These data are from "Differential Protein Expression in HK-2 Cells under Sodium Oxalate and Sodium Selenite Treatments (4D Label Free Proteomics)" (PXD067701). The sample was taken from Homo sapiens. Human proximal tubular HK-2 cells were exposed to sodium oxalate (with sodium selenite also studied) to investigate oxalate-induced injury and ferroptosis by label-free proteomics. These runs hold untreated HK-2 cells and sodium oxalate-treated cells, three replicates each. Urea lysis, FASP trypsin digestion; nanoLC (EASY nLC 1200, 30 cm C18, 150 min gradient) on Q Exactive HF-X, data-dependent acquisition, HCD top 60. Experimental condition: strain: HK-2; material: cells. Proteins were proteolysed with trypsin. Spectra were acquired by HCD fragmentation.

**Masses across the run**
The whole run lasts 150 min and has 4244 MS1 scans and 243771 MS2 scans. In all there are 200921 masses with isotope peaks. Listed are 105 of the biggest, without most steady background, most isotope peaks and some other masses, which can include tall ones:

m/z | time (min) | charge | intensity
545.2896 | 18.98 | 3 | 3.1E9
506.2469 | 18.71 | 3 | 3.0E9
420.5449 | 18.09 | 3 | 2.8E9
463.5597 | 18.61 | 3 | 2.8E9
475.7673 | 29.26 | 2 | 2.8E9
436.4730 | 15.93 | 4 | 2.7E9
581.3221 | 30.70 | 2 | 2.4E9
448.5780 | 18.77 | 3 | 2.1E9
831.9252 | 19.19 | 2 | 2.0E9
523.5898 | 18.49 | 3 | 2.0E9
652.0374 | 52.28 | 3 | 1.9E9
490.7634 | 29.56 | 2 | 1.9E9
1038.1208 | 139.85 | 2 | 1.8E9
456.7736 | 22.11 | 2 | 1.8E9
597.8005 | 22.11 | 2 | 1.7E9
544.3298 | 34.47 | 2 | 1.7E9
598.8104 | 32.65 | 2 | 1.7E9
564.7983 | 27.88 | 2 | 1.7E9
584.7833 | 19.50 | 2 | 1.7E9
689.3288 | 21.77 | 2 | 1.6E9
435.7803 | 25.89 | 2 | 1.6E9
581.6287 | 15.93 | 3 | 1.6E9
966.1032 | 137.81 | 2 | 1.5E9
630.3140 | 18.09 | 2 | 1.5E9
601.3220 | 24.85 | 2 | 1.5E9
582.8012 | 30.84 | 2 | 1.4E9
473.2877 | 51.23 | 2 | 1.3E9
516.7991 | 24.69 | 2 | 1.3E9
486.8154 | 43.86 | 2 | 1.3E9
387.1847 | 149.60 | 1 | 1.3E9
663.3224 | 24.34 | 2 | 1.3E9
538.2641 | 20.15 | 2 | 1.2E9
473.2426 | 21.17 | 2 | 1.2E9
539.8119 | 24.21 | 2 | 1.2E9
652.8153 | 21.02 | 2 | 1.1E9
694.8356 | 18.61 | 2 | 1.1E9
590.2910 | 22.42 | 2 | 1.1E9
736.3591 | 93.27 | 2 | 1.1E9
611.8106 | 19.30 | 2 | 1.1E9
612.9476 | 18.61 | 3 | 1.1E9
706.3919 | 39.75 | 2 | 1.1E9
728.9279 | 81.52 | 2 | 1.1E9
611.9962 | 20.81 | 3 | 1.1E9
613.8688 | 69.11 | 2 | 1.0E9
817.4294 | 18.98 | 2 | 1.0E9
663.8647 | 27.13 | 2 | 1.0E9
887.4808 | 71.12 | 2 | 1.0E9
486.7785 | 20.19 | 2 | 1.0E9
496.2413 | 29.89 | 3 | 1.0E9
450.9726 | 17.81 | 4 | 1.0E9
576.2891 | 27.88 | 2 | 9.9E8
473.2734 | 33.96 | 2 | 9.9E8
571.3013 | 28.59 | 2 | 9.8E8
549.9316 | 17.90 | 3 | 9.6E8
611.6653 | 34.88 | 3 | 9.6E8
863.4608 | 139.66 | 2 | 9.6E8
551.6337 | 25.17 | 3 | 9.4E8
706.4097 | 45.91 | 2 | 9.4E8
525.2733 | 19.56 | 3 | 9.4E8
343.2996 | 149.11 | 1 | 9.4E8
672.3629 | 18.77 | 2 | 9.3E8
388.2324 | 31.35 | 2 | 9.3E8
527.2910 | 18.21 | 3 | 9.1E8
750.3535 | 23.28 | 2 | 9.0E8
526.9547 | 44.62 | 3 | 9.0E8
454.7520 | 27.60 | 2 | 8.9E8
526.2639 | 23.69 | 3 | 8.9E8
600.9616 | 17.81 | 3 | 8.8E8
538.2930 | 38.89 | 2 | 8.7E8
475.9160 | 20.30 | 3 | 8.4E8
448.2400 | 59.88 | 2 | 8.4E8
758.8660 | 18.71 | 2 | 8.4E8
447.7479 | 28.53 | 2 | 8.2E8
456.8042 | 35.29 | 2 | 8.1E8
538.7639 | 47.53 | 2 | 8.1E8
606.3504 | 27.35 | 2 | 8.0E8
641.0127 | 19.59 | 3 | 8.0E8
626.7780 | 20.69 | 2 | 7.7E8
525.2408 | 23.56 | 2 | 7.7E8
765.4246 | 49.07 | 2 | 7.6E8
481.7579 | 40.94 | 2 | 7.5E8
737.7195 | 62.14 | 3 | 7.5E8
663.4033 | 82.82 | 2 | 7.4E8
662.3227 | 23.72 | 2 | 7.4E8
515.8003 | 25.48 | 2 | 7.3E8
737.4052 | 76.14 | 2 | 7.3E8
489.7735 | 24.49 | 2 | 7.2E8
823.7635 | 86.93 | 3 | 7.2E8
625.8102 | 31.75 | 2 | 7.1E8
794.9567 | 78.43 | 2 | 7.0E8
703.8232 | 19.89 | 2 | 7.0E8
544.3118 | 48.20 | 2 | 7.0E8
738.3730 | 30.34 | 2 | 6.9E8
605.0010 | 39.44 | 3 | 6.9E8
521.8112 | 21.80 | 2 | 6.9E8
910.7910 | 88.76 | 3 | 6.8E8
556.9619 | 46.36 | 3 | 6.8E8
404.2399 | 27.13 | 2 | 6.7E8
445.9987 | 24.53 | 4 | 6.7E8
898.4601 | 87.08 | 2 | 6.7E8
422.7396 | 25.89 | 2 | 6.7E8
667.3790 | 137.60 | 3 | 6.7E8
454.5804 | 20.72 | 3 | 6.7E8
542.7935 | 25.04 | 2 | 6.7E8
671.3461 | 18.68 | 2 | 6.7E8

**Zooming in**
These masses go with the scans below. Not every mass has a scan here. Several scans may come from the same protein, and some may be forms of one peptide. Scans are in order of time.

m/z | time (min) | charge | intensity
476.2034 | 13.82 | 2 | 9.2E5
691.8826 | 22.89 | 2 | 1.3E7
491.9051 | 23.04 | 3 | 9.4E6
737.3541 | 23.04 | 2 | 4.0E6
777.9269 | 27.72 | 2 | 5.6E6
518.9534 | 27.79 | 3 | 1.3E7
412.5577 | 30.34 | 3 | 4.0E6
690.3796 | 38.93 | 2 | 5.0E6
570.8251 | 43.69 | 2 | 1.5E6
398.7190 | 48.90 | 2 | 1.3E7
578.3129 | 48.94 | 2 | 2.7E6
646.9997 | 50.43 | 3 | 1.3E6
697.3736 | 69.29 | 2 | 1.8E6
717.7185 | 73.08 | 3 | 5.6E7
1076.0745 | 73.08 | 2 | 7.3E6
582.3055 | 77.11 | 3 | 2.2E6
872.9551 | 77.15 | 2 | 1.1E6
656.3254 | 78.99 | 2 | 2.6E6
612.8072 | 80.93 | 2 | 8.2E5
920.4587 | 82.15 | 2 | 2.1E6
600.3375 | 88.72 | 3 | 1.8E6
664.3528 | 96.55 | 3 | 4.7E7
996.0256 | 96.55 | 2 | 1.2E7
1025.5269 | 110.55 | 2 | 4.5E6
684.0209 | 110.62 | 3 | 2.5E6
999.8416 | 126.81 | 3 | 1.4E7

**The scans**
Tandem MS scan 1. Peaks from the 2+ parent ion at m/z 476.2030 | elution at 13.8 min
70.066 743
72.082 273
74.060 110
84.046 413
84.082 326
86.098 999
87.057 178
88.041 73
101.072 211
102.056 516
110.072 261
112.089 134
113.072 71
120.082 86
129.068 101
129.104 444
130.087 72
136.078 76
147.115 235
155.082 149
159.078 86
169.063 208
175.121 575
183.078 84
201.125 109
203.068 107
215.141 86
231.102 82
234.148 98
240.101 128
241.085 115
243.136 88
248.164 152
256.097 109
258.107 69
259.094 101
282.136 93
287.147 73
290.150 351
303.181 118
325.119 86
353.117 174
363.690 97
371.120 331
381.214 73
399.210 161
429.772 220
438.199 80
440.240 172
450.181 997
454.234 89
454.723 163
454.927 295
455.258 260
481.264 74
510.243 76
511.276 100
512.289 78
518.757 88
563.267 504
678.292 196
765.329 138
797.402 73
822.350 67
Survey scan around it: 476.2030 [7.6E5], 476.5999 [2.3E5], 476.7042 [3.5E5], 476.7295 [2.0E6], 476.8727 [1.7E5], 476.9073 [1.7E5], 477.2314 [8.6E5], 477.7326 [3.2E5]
Peptide matches:
* EGSDLC[Carbamidomethyl]DR 99%
Protein: Dolichyl-diphosphooligosaccharide--protein glycosyltransferase subunit 1 (RPN1, P04843)
Matched peaks: 86.098 = imm. L/I | 450.181 = y(3) | 175.121 = y(1) | 102.056 = a(1) | 563.267 = y(4) | 84.046 = imm. E-H2O | 290.150 = y(2) | 371.120 = b(4)-H2O | 169.063 = b(2)-H2O | 678.292 = y(5) | 765.329 = y(6) | 112.089 = imm. R-NH3 | 256.097 = b(3)-H2O | 203.068 = int SD | 282.136 = y(4)^2 | 159.078 = a(2) | 88.041 = imm. D | 822.350 = y(7)

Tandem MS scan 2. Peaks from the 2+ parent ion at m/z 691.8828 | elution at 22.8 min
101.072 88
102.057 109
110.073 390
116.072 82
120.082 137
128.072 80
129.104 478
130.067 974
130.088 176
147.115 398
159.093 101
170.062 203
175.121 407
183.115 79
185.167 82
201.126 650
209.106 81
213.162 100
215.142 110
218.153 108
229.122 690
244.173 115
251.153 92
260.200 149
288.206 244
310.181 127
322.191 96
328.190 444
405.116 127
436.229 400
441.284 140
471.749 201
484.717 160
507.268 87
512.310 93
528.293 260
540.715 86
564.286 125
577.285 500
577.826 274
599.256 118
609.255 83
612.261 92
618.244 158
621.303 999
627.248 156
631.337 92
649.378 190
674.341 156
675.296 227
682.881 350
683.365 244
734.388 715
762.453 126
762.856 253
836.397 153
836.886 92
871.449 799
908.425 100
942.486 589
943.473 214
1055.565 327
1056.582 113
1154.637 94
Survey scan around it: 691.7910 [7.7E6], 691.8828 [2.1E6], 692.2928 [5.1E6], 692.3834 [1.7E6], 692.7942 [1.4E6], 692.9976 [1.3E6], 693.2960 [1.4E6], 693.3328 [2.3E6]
Peptide matches:
* EVVLAHLGGGSTSR 99%
Protein: Dolichyl-diphosphooligosaccharide--protein glycosyltransferase subunit 1 (RPN1, P04843)
Matched peaks: 621.303 = y(7) | 871.449 = y(9) | 734.388 = y(8) | 229.122 = b(2) | 201.126 = a(2) | 942.486 = y(10) | 328.190 = b(3) | 175.121 = y(1) | 436.229 = y(9)^2 | 110.073 = imm. H | 682.881 = prec-H2O^2 | 1055.565 = y(11) | 577.826 = y(12)^2 | 528.293 = y(11)^2 | 683.365 = prec-NH3^2 | 471.749 = y(10)^2 | 649.378 = b(6) | 310.181 = b(3)-H2O | 762.453 = b(7) | 564.286 = y(6) | 102.057 = a(1) | 213.162 = int VL | 322.191 = int LAH | 1154.637 = y(12) | 512.310 = b(5) | 251.153 = int HL | 185.167 = int VL-CO | 209.106 = int AH

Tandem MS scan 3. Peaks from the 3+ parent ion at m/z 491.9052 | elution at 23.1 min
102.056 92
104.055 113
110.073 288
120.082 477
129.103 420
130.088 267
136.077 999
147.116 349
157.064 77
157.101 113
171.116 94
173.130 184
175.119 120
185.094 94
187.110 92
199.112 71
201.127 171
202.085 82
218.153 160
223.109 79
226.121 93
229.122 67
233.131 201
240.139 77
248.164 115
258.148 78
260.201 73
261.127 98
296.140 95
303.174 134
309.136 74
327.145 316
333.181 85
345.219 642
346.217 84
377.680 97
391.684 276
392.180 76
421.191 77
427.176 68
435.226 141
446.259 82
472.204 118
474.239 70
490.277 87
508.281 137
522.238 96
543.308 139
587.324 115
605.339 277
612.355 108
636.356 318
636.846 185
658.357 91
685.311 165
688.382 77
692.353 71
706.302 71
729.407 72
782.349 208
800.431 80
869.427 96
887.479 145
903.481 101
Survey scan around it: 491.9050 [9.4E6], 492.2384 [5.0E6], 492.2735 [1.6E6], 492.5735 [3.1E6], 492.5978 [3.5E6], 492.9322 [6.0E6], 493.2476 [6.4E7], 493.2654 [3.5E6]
Peptide matches:
* GNHYFYSPYPTK 99%
Protein: Dolichyl-diphosphooligosaccharide--protein glycosyltransferase subunit 1 (RPN1, P04843)
Matched peaks: 136.077 = imm. Y | 345.219 = y(3) | 120.082 = imm. F | 129.103 = y(1)-H2O | 147.116 = y(1) | 110.073 = imm. H | 605.339 = y(5) | 130.088 = y(1)-NH3 | 782.349 = b(6) | 508.281 = y(4) | 303.174 = y(5)^2 | 472.204 = b(4) | 248.164 = y(2) | 587.324 = y(5)-H2O | 490.277 = y(4)-H2O | 309.136 = b(3)

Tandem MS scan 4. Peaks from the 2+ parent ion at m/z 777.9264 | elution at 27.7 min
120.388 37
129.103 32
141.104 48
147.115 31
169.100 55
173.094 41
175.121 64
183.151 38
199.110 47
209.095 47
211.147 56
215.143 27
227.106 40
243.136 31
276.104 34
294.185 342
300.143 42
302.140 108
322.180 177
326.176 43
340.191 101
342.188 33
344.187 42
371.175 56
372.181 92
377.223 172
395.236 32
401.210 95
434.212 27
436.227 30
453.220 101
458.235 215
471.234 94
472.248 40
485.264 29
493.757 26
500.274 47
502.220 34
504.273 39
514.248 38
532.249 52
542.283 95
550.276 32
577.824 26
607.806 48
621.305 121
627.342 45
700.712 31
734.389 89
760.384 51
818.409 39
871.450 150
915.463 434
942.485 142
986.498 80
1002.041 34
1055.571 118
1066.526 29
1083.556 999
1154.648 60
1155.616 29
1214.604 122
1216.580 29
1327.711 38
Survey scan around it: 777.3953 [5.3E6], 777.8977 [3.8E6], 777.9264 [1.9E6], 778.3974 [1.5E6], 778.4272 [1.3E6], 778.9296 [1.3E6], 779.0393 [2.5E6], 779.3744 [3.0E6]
Against scan 2, the neutral mass is about 172.09 Da heavier. The peaks in common include that scan's y(7), y(8), y(9), y(9)^2, y(10), y(11), y(12) and y(12)^2. Moved by the same mass: that scan's b(2) to 401.210 (b(4) here), b(3) to 500.274 (b(5) here).
Peptide matches:
* TAEVVLAHLGGGSTSR 99%
Protein: Dolichyl-diphosphooligosaccharide--protein glycosyltransferase subunit 1 (RPN1, P04843)
Matched peaks: 871.450 = y(9) | 942.485 = y(10) | 621.305 = y(7) | 1055.571 = y(11) | 302.140 = b(3) | 401.210 = b(4) | 734.389 = y(8) | 175.121 = y(1) | 1154.648 = y(12) | 500.274 = b(5) | 173.094 = b(2) | 436.227 = y(9)^2 | 577.824 = y(12)^2

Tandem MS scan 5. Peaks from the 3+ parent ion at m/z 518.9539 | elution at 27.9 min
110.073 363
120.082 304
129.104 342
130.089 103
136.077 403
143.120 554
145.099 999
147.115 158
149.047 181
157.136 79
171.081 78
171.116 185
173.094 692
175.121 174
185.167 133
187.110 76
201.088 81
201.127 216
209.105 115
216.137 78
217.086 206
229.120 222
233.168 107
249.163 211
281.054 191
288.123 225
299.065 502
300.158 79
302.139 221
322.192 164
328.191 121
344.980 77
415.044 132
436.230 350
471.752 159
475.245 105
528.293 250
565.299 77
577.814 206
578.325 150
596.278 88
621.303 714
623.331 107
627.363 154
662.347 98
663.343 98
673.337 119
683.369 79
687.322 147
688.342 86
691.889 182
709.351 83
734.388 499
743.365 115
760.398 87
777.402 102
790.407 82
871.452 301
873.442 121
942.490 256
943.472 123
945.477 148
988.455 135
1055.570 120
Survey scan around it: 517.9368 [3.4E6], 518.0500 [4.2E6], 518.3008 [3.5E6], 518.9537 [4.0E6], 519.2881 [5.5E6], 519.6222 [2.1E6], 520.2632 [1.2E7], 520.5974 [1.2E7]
Same neutral mass as scan 4, in a different charge state and at about the same time. Shared peaks include that scan's b(3), y(1), y(7), y(8), y(9), y(9)^2, y(10) and y(11).
Peptide matches:
* TAEVVLAHLGGGSTSR 99%
Protein: Dolichyl-diphosphooligosaccharide--protein glycosyltransferase subunit 1 (RPN1, P04843)
Matched peaks: 145.099 = a(2) | 621.303 = y(7) | 173.094 = b(2) | 143.120 = int LG-CO | 734.388 = y(8) | 110.073 = imm. H | 436.230 = y(9)^2 | 871.452 = y(9) | 942.490 = y(10) | 528.293 = y(11)^2 | 229.120 = int EV | 302.139 = b(3) | 201.127 = int EV-CO | 171.116 = int LG | 691.889 = y(14)^2 | 175.121 = y(1) | 322.192 = int LAH | 471.752 = y(10)^2 | 627.363 = y(13)^2 | 328.191 = int EVV | 1055.570 = y(11) | 209.105 = int AH | 201.088 = int AE | 683.369 = y(14)-NH3^2 | 300.158 = int AEV

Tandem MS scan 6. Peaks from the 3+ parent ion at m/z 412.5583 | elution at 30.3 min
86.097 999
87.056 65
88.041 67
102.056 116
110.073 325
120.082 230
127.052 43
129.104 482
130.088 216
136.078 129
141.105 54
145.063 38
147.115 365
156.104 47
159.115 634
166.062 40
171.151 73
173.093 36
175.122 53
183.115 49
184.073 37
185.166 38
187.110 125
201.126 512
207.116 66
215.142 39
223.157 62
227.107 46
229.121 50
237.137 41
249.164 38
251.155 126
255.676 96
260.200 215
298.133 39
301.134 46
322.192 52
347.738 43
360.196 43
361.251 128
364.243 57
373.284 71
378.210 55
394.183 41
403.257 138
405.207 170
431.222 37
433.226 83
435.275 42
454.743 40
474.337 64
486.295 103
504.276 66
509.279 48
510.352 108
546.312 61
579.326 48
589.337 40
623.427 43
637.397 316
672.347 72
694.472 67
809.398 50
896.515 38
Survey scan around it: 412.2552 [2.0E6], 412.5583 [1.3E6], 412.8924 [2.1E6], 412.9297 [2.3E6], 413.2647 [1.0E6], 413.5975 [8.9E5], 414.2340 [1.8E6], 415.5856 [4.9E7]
Peptide matches:
* DIVVHYTFNK 99%
Protein: Dolichyl-diphosphooligosaccharide--protein glycosyltransferase subunit 1 (RPN1, P04843)
Matched peaks: 86.097 = imm. L/I | 201.126 = a(2) | 129.104 = y(1)-H2O | 147.115 = y(1) | 110.073 = imm. H | 120.082 = imm. F | 130.088 = y(1)-NH3 | 405.207 = y(6)^2 | 136.078 = imm. Y | 672.347 = y(5) | 88.041 = a(1) | 504.276 = y(8)^2 | 87.056 = imm. N | 546.312 = b(5)-H2O | 229.121 = b(2) | 809.398 = y(6) | 509.279 = y(4) | 301.134 = int HY | 237.137 = int VH | 454.743 = y(7)^2

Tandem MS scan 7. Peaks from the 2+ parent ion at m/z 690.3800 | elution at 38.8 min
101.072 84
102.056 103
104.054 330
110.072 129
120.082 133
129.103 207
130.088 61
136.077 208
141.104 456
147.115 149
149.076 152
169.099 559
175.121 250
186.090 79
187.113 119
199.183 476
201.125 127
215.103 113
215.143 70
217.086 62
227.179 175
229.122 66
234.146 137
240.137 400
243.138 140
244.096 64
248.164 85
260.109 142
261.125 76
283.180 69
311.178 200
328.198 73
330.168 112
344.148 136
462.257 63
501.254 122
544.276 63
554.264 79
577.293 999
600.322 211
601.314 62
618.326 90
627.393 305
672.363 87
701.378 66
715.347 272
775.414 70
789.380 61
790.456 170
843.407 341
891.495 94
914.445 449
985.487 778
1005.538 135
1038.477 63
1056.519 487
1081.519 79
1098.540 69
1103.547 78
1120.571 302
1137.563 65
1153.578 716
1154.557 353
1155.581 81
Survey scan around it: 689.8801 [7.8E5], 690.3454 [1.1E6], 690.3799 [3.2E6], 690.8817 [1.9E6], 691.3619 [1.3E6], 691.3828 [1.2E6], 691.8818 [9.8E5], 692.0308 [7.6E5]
Peptide matches:
* ILPAAAQDVYYR 99%
Protein: Dolichyl-diphosphooligosaccharide--protein glycosyltransferase subunit 1 (RPN1, P04843)
Matched peaks: 577.293 = y(10)^2 | 985.487 = y(8) | 1153.578 = y(10) | 169.099 = int PA | 1056.519 = y(9) | 199.183 = a(2) | 141.104 = int PA-CO | 914.445 = y(7) | 240.137 = int PAA | 843.407 = y(6) | 715.347 = y(5) | 175.121 = y(1) | 600.322 = y(4) | 136.077 = imm. Y | 311.178 = int PAAA | 227.179 = b(2) | 501.254 = y(3) | 101.072 = imm. Q | 554.264 = int PAAAQD | 244.096 = int QD

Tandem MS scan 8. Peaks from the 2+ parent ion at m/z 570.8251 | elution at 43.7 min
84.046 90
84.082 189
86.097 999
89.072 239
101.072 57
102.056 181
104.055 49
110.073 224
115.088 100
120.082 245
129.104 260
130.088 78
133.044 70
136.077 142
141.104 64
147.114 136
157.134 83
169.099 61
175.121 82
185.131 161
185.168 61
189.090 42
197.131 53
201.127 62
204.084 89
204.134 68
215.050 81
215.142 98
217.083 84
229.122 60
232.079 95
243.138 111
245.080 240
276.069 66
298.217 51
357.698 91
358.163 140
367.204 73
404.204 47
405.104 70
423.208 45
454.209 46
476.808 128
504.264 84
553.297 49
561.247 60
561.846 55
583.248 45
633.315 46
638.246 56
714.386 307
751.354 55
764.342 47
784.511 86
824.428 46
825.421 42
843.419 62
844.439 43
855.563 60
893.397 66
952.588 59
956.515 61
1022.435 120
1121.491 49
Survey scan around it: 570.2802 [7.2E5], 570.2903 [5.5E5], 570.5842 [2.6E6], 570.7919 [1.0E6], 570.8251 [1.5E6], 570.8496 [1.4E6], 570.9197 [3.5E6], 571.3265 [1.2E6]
Peptide matches:
* LALEPELEAR 60%
* something unlisted 40%
Protein: Dolichyl-diphosphooligosaccharide--protein glycosyltransferase subunit 1 (RPN1, P04843), if the peptide is right
Matched peaks: 86.097 = imm. L/I | 714.386 = y(6) | 102.056 = imm. E | 185.131 = b(2) | 357.698 = y(6)^2 | 84.046 = imm. E-H2O | 157.134 = a(2) | 175.121 = y(1) | 843.419 = y(7) | 956.515 = y(8) | 298.217 = b(3) | 825.421 = y(7)-H2O

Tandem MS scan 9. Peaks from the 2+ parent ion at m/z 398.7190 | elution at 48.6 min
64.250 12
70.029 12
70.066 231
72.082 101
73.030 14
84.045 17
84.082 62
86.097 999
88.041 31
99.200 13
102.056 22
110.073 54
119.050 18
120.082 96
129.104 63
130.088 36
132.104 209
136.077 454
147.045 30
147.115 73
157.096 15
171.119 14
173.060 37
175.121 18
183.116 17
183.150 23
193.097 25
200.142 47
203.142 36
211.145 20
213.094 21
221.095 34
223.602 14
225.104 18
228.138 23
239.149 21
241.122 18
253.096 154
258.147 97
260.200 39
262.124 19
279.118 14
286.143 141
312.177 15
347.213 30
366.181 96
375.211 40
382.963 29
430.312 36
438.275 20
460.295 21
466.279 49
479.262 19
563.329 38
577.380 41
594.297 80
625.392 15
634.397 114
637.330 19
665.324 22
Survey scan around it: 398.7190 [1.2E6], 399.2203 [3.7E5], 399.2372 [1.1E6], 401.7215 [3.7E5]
Peptide matches:
* DHILDAL 90%
Protein: Dolichyl-diphosphooligosaccharide--protein glycosyltransferase subunit 1 (RPN1, P04843)
Matched peaks: 86.097 = imm. L/I | 132.104 = y(1) | 253.096 = b(2) | 366.181 = b(3) | 594.297 = b(5) | 110.073 = imm. H | 203.142 = y(2) | 88.041 = a(1) | 665.324 = b(6) | 479.262 = b(4) | 225.104 = a(2)

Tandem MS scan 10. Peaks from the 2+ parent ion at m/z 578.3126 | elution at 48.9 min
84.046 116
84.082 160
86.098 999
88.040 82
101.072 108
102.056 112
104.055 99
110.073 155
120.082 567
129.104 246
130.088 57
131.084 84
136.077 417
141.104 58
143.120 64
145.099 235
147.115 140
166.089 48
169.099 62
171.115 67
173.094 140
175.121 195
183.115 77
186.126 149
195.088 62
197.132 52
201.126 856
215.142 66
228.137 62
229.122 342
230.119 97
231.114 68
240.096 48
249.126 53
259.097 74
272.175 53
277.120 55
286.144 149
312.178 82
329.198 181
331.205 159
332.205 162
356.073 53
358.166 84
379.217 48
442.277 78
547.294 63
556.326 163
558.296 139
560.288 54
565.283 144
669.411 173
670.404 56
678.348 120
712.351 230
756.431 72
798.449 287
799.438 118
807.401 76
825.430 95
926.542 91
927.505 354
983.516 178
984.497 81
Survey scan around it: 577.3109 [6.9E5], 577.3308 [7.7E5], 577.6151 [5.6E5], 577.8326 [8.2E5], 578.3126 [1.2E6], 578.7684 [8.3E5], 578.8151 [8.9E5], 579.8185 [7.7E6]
Peptide matches:
* DLEELNLGPR 99%
Protein: Arfaptin-1 (ARFIP1, P53367)
Matched peaks: 86.098 = imm. L/I | 201.126 = a(2) | 927.505 = y(8) | 229.122 = b(2) | 798.449 = y(7) | 175.121 = y(1) | 329.198 = y(3) | 669.411 = y(6) | 556.326 = y(5) | 84.046 = imm. E-H2O | 102.056 = imm. E | 358.166 = b(3) | 88.040 = a(1) | 442.277 = y(4) | 272.175 = y(2)

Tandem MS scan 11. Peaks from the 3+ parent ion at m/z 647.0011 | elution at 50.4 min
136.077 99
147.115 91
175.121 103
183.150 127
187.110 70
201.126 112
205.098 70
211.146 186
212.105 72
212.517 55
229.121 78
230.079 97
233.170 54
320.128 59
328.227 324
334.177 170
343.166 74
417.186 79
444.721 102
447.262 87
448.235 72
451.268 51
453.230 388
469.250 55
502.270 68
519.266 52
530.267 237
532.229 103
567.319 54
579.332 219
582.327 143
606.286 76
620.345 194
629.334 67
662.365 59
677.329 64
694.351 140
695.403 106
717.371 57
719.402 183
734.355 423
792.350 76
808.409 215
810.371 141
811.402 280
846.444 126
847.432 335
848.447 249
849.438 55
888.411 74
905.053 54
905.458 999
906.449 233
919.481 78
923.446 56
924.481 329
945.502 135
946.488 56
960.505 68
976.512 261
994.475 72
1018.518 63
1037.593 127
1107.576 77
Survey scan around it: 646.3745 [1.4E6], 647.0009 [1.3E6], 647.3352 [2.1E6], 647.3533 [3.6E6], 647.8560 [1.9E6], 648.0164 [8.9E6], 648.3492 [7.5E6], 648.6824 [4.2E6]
Peptide matches:
* EVSHWGNIAVEENVDLK 30%
* something unlisted 70%
Protein: Dolichyl-diphosphooligosaccharide--protein glycosyltransferase subunit 1 (RPN1, P04843), if the peptide is right
Matched peaks: 905.458 = y(16)^2 | 847.432 = y(15)-NH3^2 | 810.371 = b(7) | 945.502 = y(8) | 846.444 = y(7) | 201.126 = a(2) | 147.115 = y(1) | 229.121 = b(2) | 792.350 = b(7)-H2O | 888.411 = b(16)-NH3^2 | 994.475 = b(9) | 717.371 = y(6) | 923.446 = b(8)

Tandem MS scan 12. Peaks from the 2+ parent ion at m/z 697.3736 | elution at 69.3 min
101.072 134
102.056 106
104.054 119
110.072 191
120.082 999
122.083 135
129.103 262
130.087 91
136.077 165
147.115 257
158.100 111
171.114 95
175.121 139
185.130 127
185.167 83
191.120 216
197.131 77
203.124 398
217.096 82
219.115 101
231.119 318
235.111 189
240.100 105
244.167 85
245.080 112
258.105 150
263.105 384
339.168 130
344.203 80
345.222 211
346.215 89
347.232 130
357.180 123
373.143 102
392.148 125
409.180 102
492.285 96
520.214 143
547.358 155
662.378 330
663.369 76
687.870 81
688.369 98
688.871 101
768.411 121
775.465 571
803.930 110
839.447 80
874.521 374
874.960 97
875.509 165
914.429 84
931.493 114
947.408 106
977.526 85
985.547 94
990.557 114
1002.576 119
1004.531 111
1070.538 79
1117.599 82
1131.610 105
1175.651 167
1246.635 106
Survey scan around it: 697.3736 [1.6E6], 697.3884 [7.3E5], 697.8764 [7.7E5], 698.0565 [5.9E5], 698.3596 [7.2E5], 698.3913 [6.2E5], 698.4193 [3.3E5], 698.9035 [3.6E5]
Peptide matches:
* FDEQVIDSLTVK 99%
Protein: Dolichyl-diphosphooligosaccharide--protein glycosyltransferase subunit 1 (RPN1, P04843)
Matched peaks: 120.082 = imm. F | 775.465 = y(7) | 263.105 = b(2) | 874.521 = y(8) | 662.378 = y(6) | 129.103 = y(1)-H2O | 147.115 = y(1) | 235.111 = a(2) | 547.358 = y(5) | 520.214 = b(4) | 101.072 = imm. Q | 347.232 = y(3) | 339.168 = int EQV-H2O | 392.148 = b(3) | 357.180 = int EQV | 1002.576 = y(9) | 245.080 = int DE | 102.056 = imm. E | 1246.635 = y(11) | 1131.610 = y(10) | 688.871 = prec-H2O^2 iso1 | 688.369 = prec-H2O^2 | 985.547 = y(9)-NH3 | 130.087 = y(1)-NH3

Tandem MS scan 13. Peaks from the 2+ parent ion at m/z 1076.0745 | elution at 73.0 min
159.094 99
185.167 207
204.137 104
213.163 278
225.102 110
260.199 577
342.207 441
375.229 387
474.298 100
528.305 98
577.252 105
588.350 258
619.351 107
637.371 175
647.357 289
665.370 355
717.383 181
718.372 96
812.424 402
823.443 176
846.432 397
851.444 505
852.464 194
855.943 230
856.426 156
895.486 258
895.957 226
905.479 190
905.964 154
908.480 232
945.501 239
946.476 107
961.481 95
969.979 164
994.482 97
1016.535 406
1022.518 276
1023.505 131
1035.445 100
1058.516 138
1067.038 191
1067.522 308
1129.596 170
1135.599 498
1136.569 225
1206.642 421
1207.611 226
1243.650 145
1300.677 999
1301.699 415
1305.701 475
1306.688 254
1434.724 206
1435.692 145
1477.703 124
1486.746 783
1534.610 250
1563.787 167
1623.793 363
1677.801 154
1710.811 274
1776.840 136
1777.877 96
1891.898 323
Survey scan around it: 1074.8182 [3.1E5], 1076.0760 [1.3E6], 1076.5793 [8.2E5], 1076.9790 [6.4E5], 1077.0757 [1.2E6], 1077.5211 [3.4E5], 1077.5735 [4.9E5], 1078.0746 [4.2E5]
Peptide matches:
* VIEVSHWGNIAVEENVDLK 99%
Protein: Dolichyl-diphosphooligosaccharide--protein glycosyltransferase subunit 1 (RPN1, P04843)
Matched peaks: 1300.677 = y(12) | 1486.746 = y(13) | 260.199 = y(2) | 851.444 = b(7) | 1135.599 = b(10) | 1305.701 = b(12) | 342.207 = b(3) | 1206.642 = b(11) | 1016.535 = y(9) | 812.424 = y(14)^2 | 846.432 = y(7) | 375.229 = y(3) | 1623.793 = y(14) | 665.370 = b(6) | 1891.898 = b(17) | 647.357 = b(6)-H2O | 213.163 = b(2) | 1022.518 = b(9) | 1710.811 = y(15) | 588.350 = y(5) | 945.501 = y(8) | 908.480 = b(8) | 855.943 = y(15)^2 | 185.167 = a(2) | 1434.724 = b(13) | 1067.038 = prec-H2O^2 | 905.479 = y(16)^2 | 717.383 = y(6) | 637.371 = a(6) | 1129.596 = y(10) | 1563.787 = b(14) | 969.979 = y(17)^2 | 1677.801 = b(15) | 1243.650 = y(11) | 225.102 = int SH | 946.476 = b(17)^2 | 474.298 = y(4) | 159.094 = imm. W | 528.305 = b(5) | 994.482 = b(18)-NH3^2 | 961.481 = y(17)-NH3^2

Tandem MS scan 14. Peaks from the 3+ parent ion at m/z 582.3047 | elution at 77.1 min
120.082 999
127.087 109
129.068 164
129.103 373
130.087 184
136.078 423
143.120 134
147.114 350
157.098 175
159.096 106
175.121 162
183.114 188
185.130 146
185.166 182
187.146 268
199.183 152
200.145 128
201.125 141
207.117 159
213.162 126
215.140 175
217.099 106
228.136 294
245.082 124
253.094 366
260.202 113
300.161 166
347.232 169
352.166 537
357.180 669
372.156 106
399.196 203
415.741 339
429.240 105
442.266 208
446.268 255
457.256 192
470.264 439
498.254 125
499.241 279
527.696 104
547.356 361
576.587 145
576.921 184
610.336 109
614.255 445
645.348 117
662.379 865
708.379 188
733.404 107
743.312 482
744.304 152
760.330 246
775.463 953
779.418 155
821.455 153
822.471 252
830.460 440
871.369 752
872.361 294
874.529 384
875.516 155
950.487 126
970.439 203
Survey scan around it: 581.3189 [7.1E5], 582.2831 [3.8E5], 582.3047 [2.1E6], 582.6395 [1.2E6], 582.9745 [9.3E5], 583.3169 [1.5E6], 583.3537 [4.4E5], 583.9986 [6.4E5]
Compared with scan 12, the neutral mass is about 351.16 Da heavier. Recurring here: that scan's y(1), y(3), y(5), y(6), y(7) and y(8). Moved by the same mass: that scan's b(2) to 614.255 (b(5) here), b(3) to 743.312 (b(6) here), b(4) to 871.369 (b(7) here).
Peptide matches:
* DHVFDEQVIDSLTVK 99%
Protein: Dolichyl-diphosphooligosaccharide--protein glycosyltransferase subunit 1 (RPN1, P04843)
Matched peaks: 120.082 = imm. F | 775.463 = y(7) | 662.379 = y(6) | 871.369 = b(7) | 357.180 = int EQV | 352.166 = b(3) | 743.312 = b(6) | 614.255 = b(5) | 470.264 = int EQVI | 874.529 = y(8) | 129.103 = y(1)-H2O | 253.094 = b(2) | 547.356 = y(5) | 147.114 = y(1) | 228.136 = int QV | 499.241 = b(4) | 187.146 = int LT-CO | 970.439 = b(8) | 183.114 = int SL-H2O | 130.087 = y(1)-NH3 | 185.166 = int VI-CO | 215.140 = int LT | 347.232 = y(3) | 201.125 = int SL | 213.162 = int VI | 245.082 = int DE | 645.348 = y(6)-NH3 | 372.156 = b(6)^2 | 429.240 = int IDSL

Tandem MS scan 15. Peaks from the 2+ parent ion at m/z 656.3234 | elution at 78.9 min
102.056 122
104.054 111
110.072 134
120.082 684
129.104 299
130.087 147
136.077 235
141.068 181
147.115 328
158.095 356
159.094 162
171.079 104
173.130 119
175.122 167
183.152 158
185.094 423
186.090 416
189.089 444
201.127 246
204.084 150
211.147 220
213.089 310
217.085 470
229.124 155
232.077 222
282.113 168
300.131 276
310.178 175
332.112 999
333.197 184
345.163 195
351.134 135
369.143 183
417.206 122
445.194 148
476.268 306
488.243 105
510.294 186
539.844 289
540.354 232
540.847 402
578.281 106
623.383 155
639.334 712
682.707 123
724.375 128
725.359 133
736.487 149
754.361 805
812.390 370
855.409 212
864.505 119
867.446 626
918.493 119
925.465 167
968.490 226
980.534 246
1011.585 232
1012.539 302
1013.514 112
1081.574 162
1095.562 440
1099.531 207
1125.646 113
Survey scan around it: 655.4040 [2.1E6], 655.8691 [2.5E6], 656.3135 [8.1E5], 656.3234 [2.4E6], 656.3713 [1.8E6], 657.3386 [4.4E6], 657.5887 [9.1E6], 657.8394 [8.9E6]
Peptide matches:
* SEDLLDYGPFR 99%
Protein: Dolichyl-diphosphooligosaccharide--protein glycosyltransferase subunit 1 (RPN1, P04843)
Matched peaks: 332.112 = b(3) | 754.361 = y(6) | 639.334 = y(5) | 120.082 = imm. F | 867.446 = y(7) | 217.085 = b(2) | 189.089 = a(2) | 1095.562 = y(9) | 158.095 = y(1)-NH3 | 476.268 = y(4) | 980.534 = y(8) | 201.127 = int DL-CO | 136.077 = imm. Y | 175.122 = y(1) | 229.124 = int DL | 445.194 = b(4) | 102.056 = imm. E | 417.206 = a(4)

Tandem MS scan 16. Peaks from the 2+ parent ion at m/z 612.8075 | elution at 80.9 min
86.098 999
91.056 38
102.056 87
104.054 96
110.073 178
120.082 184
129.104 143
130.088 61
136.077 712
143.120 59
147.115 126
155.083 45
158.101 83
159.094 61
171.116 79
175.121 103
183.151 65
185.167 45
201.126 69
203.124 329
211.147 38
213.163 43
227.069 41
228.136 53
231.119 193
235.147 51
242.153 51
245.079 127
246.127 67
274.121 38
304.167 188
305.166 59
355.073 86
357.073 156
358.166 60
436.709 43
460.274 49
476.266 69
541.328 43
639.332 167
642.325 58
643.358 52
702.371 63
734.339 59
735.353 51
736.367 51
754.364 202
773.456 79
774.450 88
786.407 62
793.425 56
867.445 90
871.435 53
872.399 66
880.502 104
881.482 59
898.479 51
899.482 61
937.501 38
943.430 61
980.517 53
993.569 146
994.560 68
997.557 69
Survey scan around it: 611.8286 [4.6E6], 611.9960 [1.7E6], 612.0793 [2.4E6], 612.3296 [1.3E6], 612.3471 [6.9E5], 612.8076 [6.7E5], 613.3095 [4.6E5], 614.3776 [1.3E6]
Relative to scan 15, the neutral mass is about 87.03 Da lighter. The peaks in common include that scan's y(1), y(4), y(5), y(6) and y(7). Shifted by that mass: that scan's b(3) to 245.079 (b(2) here), b(4) to 358.166 (b(3) here).
Peptide matches:
* EDLLDYGPFR 99%
Protein: Dolichyl-diphosphooligosaccharide--protein glycosyltransferase subunit 1 (RPN1, P04843)
Matched peaks: 86.098 = imm. L/I | 136.077 = imm. Y | 754.364 = y(6) | 120.082 = imm. F | 639.332 = y(5) | 245.079 = b(2) | 175.121 = y(1) | 867.445 = y(7) | 102.056 = a(1) | 476.266 = y(4) | 358.166 = b(3) | 305.166 = y(2)-NH3 | 155.083 = int GP | 227.069 = b(2)-H2O

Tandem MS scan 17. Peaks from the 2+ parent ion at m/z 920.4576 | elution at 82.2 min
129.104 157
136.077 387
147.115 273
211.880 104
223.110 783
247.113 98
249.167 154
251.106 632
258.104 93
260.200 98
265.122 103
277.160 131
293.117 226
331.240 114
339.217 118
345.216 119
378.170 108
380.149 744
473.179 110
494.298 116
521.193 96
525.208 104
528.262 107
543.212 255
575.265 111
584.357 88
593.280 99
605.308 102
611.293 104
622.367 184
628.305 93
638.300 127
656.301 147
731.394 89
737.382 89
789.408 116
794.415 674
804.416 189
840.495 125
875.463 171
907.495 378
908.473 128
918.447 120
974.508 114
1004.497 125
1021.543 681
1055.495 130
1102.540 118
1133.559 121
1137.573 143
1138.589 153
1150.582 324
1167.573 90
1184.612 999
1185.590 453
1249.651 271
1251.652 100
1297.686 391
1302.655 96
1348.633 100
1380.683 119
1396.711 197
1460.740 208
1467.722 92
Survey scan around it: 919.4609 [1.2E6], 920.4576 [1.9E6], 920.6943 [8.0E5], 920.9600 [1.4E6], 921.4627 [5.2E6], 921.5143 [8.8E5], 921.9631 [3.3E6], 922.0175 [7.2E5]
Peptide matches:
* SYEYLYNLGDQYALK 99%
Protein: Dolichyl-diphosphooligosaccharide--protein glycosyltransferase subunit 1 (RPN1, P04843)
Matched peaks: 1184.612 = y(10) | 223.110 = a(2) | 380.149 = b(3) | 1021.543 = y(9) | 794.415 = y(7) | 251.106 = b(2) | 1297.686 = y(11) | 136.077 = imm. Y | 907.495 = y(8) | 147.115 = y(1) | 543.212 = b(4) | 293.117 = int YE | 1460.740 = y(12) | 622.367 = y(5) | 129.104 = y(1)-H2O | 656.301 = b(5) | 277.160 = int YL | 638.300 = b(5)-H2O | 1004.497 = y(9)-NH3 | 494.298 = y(4) | 331.240 = y(3) | 525.208 = b(4)-H2O | 265.122 = int YE-CO | 260.200 = y(2) | 628.305 = a(5) | 1167.573 = y(10)-NH3 | 737.382 = y(6)

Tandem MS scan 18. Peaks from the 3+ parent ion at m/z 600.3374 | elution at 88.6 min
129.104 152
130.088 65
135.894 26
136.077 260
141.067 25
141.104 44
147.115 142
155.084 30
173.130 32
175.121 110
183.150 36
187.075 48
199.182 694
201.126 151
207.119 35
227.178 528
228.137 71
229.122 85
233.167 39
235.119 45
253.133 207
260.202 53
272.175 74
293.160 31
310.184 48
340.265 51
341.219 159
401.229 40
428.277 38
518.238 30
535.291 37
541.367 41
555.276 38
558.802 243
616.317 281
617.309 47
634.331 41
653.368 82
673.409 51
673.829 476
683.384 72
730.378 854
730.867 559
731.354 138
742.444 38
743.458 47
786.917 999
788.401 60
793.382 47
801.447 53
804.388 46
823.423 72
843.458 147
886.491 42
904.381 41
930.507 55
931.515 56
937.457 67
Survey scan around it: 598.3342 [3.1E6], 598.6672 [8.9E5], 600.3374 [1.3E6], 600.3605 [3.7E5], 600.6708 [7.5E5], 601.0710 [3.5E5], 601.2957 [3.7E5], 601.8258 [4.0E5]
Peptide matches:
* LLILDDSVEMEIRPR 99%
Protein: Dolichyl-diphosphooligosaccharide--protein glycosyltransferase subunit 1 (RPN1, P04843)
Matched peaks: 786.917 = y(13)^2 | 730.378 = y(12)^2 | 199.182 = a(2) | 227.178 = b(2) | 673.829 = y(11)^2 | 616.317 = y(10)^2 | 558.802 = y(9)^2 | 201.126 = int LD-CO | 843.458 = y(14)^2 | 175.121 = y(1) | 229.122 = int LD | 272.175 = y(2) | 801.447 = y(6) | 340.265 = b(3) | 541.367 = y(4) | 401.229 = y(6)^2 | 428.277 = y(3)

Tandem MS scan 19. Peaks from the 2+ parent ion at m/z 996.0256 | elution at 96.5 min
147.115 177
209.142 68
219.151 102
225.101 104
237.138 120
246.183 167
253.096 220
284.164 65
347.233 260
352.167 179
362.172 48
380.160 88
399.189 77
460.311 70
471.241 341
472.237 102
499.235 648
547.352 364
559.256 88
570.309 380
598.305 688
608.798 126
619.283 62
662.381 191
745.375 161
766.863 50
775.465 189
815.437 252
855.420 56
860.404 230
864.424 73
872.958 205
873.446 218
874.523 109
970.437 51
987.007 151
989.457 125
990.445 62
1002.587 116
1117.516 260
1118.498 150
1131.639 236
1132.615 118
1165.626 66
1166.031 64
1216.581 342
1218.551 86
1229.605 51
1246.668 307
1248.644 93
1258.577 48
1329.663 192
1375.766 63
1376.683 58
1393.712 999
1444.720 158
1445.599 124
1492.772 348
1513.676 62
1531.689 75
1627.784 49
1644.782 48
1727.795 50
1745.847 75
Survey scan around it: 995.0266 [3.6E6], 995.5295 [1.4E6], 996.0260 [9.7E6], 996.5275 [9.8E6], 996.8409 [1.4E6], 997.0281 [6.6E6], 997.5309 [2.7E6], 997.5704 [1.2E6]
Relative to scan 14, this peptide measures about 246.14 Da heavier. The peaks in common include scan 14's y(1), y(3), y(5), y(6), y(7) and y(8). Moved by the same mass: that scan's b(2) to 499.235 (b(4) here), b(3) to 598.305 (b(5) here), b(4) to 745.375 (b(6) here), b(5) to 860.404 (b(7) here), b(6) to 989.457 (b(8) here).
Peptide matches:
* FVDHVFDEQVIDSLTVK 99%
Protein: Dolichyl-diphosphooligosaccharide--protein glycosyltransferase subunit 1 (RPN1, P04843)
Matched peaks: 598.305 = b(5) | 499.235 = b(4) | 570.309 = a(5) | 547.352 = y(5) | 1216.581 = b(10) | 471.241 = a(4) | 1246.668 = y(11) | 347.233 = y(3) | 1117.516 = b(9) | 815.437 = y(14)^2 | 1131.639 = y(10) | 860.404 = b(7) | 253.096 = int DH | 873.446 = b(15)^2 | 872.958 = y(15)^2 | 1329.663 = b(11) | 662.381 = y(6) | 775.465 = y(7) | 352.167 = int VDH | 147.115 = y(1) | 246.183 = y(2) | 745.375 = b(6) | 987.007 = prec-H2O^2 | 608.798 = b(10)^2 | 989.457 = b(8) | 237.138 = int HV | 1002.587 = y(9) | 874.523 = y(8) | 225.101 = int DH-CO | 219.151 = a(2) | 559.256 = b(9)^2 | 1745.847 = b(15) | 864.424 = b(15)-H2O^2 | 460.311 = y(4) | 209.142 = int HV-CO | 1627.784 = b(14)-NH3 | 1644.782 = b(14) | 362.172 = b(3)

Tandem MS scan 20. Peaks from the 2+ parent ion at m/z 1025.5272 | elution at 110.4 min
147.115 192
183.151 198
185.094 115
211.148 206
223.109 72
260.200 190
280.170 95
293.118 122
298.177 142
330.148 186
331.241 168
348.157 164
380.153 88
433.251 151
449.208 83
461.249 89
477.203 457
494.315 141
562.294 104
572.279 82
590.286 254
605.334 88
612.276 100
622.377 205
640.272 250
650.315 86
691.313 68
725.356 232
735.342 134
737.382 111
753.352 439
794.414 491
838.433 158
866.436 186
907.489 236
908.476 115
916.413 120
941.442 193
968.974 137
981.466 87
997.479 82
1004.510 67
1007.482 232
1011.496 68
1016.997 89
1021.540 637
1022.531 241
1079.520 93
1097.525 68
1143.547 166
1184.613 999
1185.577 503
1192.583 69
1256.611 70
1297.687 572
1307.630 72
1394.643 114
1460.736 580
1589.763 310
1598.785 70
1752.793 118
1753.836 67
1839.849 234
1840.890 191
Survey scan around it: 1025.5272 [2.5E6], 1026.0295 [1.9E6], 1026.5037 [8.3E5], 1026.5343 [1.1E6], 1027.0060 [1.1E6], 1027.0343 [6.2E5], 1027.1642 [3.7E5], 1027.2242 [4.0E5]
Relative to scan 17, the neutral mass is about 210.14 Da heavier. Shared peaks include scan 17's y(3), y(6), y(7), y(8), y(9), y(10), y(11) and y(12). Moved by the same mass: scan 17's b(2) to 461.249 (b(4) here), b(3) to 590.286 (b(5) here), b(4) to 753.352 (b(6) here), b(5) to 866.436 (b(7) here).
Peptide matches:
* LPSYEYLYNLGDQYALK 99%
Protein: Dolichyl-diphosphooligosaccharide--protein glycosyltransferase subunit 1 (RPN1, P04843)
Matched peaks: 1184.613 = y(10) | 1021.540 = y(9) | 1460.736 = y(12) | 1297.687 = y(11) | 794.414 = y(7) | 477.203 = int PSYE | 753.352 = b(6) | 1589.763 = y(13) | 590.286 = b(5) | 907.489 = y(8) | 1839.849 = y(15) | 725.356 = a(6) | 211.148 = b(2) | 183.151 = a(2) | 147.115 = y(1) | 260.200 = y(2) | 330.148 = int PSY-H2O | 866.436 = b(7) | 331.241 = y(3) | 1143.547 = b(9) | 348.157 = int PSY | 298.177 = b(3) | 968.974 = y(16)^2 | 735.342 = b(6)-H2O | 293.118 = int YE | 185.094 = int PS | 737.382 = y(6) | 562.294 = a(5) | 280.170 = b(3)-H2O | 1016.997 = prec-NH3^2 | 461.249 = b(4) | 605.334 = y(5)-NH3 | 572.279 = b(5)-H2O | 1256.611 = b(10) | 1011.496 = b(8)-H2O | 1004.510 = y(9)-NH3

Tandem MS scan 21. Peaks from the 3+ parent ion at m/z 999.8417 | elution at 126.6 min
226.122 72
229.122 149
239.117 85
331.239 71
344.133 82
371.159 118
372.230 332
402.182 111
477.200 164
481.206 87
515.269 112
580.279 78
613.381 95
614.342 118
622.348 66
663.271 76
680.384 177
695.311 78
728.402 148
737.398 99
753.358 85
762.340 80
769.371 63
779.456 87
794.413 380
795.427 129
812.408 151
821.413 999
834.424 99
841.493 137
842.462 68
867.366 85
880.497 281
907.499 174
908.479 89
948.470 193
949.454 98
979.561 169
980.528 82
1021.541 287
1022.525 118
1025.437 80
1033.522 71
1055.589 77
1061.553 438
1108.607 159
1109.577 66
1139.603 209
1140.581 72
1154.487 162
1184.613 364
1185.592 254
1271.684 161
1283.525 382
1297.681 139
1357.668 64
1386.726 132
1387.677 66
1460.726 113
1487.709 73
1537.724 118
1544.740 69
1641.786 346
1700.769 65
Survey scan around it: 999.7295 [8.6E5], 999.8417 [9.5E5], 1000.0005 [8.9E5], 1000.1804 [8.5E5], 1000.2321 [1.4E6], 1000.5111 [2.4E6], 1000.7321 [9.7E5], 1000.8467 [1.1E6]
Relative to scan 20, the neutral mass is about 947.46 Da heavier. The peaks in common include scan 20's y(3), y(6), y(7), y(8), y(9), y(10) and y(11).
Peptide matches:
* THYIVGYNLPSYEYLYNLGDQYALK 99%
Protein: Dolichyl-diphosphooligosaccharide--protein glycosyltransferase subunit 1 (RPN1, P04843)
Matched peaks: 1061.553 = b(9) | 794.413 = y(7) | 1184.613 = y(10) | 1021.541 = y(9) | 948.470 = b(8) | 907.499 = y(8) | 477.200 = int PSYE | 1297.681 = y(11) | 614.342 = b(5) | 515.269 = b(4) | 402.182 = b(3) | 737.398 = y(6) | 834.424 = b(7) | 239.117 = b(2) | 753.358 = int PSYEYL | 1140.581 = b(10)-H2O | 331.239 = y(3) | 769.371 = b(13)^2
Probably mixed in: DLEPGTDYEVTVSTLFGR (2+), giving 229.122 = b(2) | 680.384 = y(6) | 880.497 = y(8) | 1108.607 = y(10) | 1271.684 = y(11)

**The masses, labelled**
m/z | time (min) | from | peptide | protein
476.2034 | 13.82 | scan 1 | EGSDLC[Carbamidomethyl]DR | RPN1
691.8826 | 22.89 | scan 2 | EVVLAHLGGGSTSR | RPN1
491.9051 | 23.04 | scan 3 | GNHYFYSPYPTK | RPN1
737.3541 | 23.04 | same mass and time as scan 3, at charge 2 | GNHYFYSPYPTK | RPN1
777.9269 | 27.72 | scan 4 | TAEVVLAHLGGGSTSR | RPN1
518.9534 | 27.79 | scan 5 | TAEVVLAHLGGGSTSR | RPN1
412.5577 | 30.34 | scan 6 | DIVVHYTFNK | RPN1
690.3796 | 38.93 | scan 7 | ILPAAAQDVYYR | RPN1
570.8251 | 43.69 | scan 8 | LALEPELEAR (uncertain) | RPN1, if the peptide is right
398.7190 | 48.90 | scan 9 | DHILDAL | RPN1
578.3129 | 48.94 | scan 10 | DLEELNLGPR | ARFIP1
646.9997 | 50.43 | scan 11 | EVSHWGNIAVEENVDLK (only a guess) | RPN1, if the peptide is right
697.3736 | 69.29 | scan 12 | FDEQVIDSLTVK | RPN1
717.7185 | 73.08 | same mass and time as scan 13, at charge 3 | VIEVSHWGNIAVEENVDLK | RPN1
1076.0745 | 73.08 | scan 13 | VIEVSHWGNIAVEENVDLK | RPN1
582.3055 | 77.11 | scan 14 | DHVFDEQVIDSLTVK | RPN1
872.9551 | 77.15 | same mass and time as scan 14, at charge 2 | DHVFDEQVIDSLTVK | RPN1
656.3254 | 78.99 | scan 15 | SEDLLDYGPFR | RPN1
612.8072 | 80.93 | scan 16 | EDLLDYGPFR | RPN1
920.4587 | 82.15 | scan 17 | SYEYLYNLGDQYALK | RPN1
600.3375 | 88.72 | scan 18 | LLILDDSVEMEIRPR | RPN1
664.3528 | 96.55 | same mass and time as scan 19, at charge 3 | FVDHVFDEQVIDSLTVK | RPN1
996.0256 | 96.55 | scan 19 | FVDHVFDEQVIDSLTVK | RPN1
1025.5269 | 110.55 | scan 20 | LPSYEYLYNLGDQYALK | RPN1
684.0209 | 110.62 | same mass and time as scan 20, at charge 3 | LPSYEYLYNLGDQYALK | RPN1
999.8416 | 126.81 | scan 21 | THYIVGYNLPSYEYLYNLGDQYALK | RPN1

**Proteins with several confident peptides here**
- Scans 1, 2, 3, 4, 5, 6, 7, 9, 12, 13, 14, 15, 16, 17, 18, 19, 20 and 21: 17 peptides of Dolichyl-diphosphooligosaccharide--protein glycosyltransferase subunit 1 (RPN1, P04843). These scans cover residues 50-65, 158-169, 194-204, 233-251, 283-294, 305-319, 328-352, 355-371, 423-432, 540-547 and 601-607 of its 607 residues. Scans 8 and 11 may belong here too.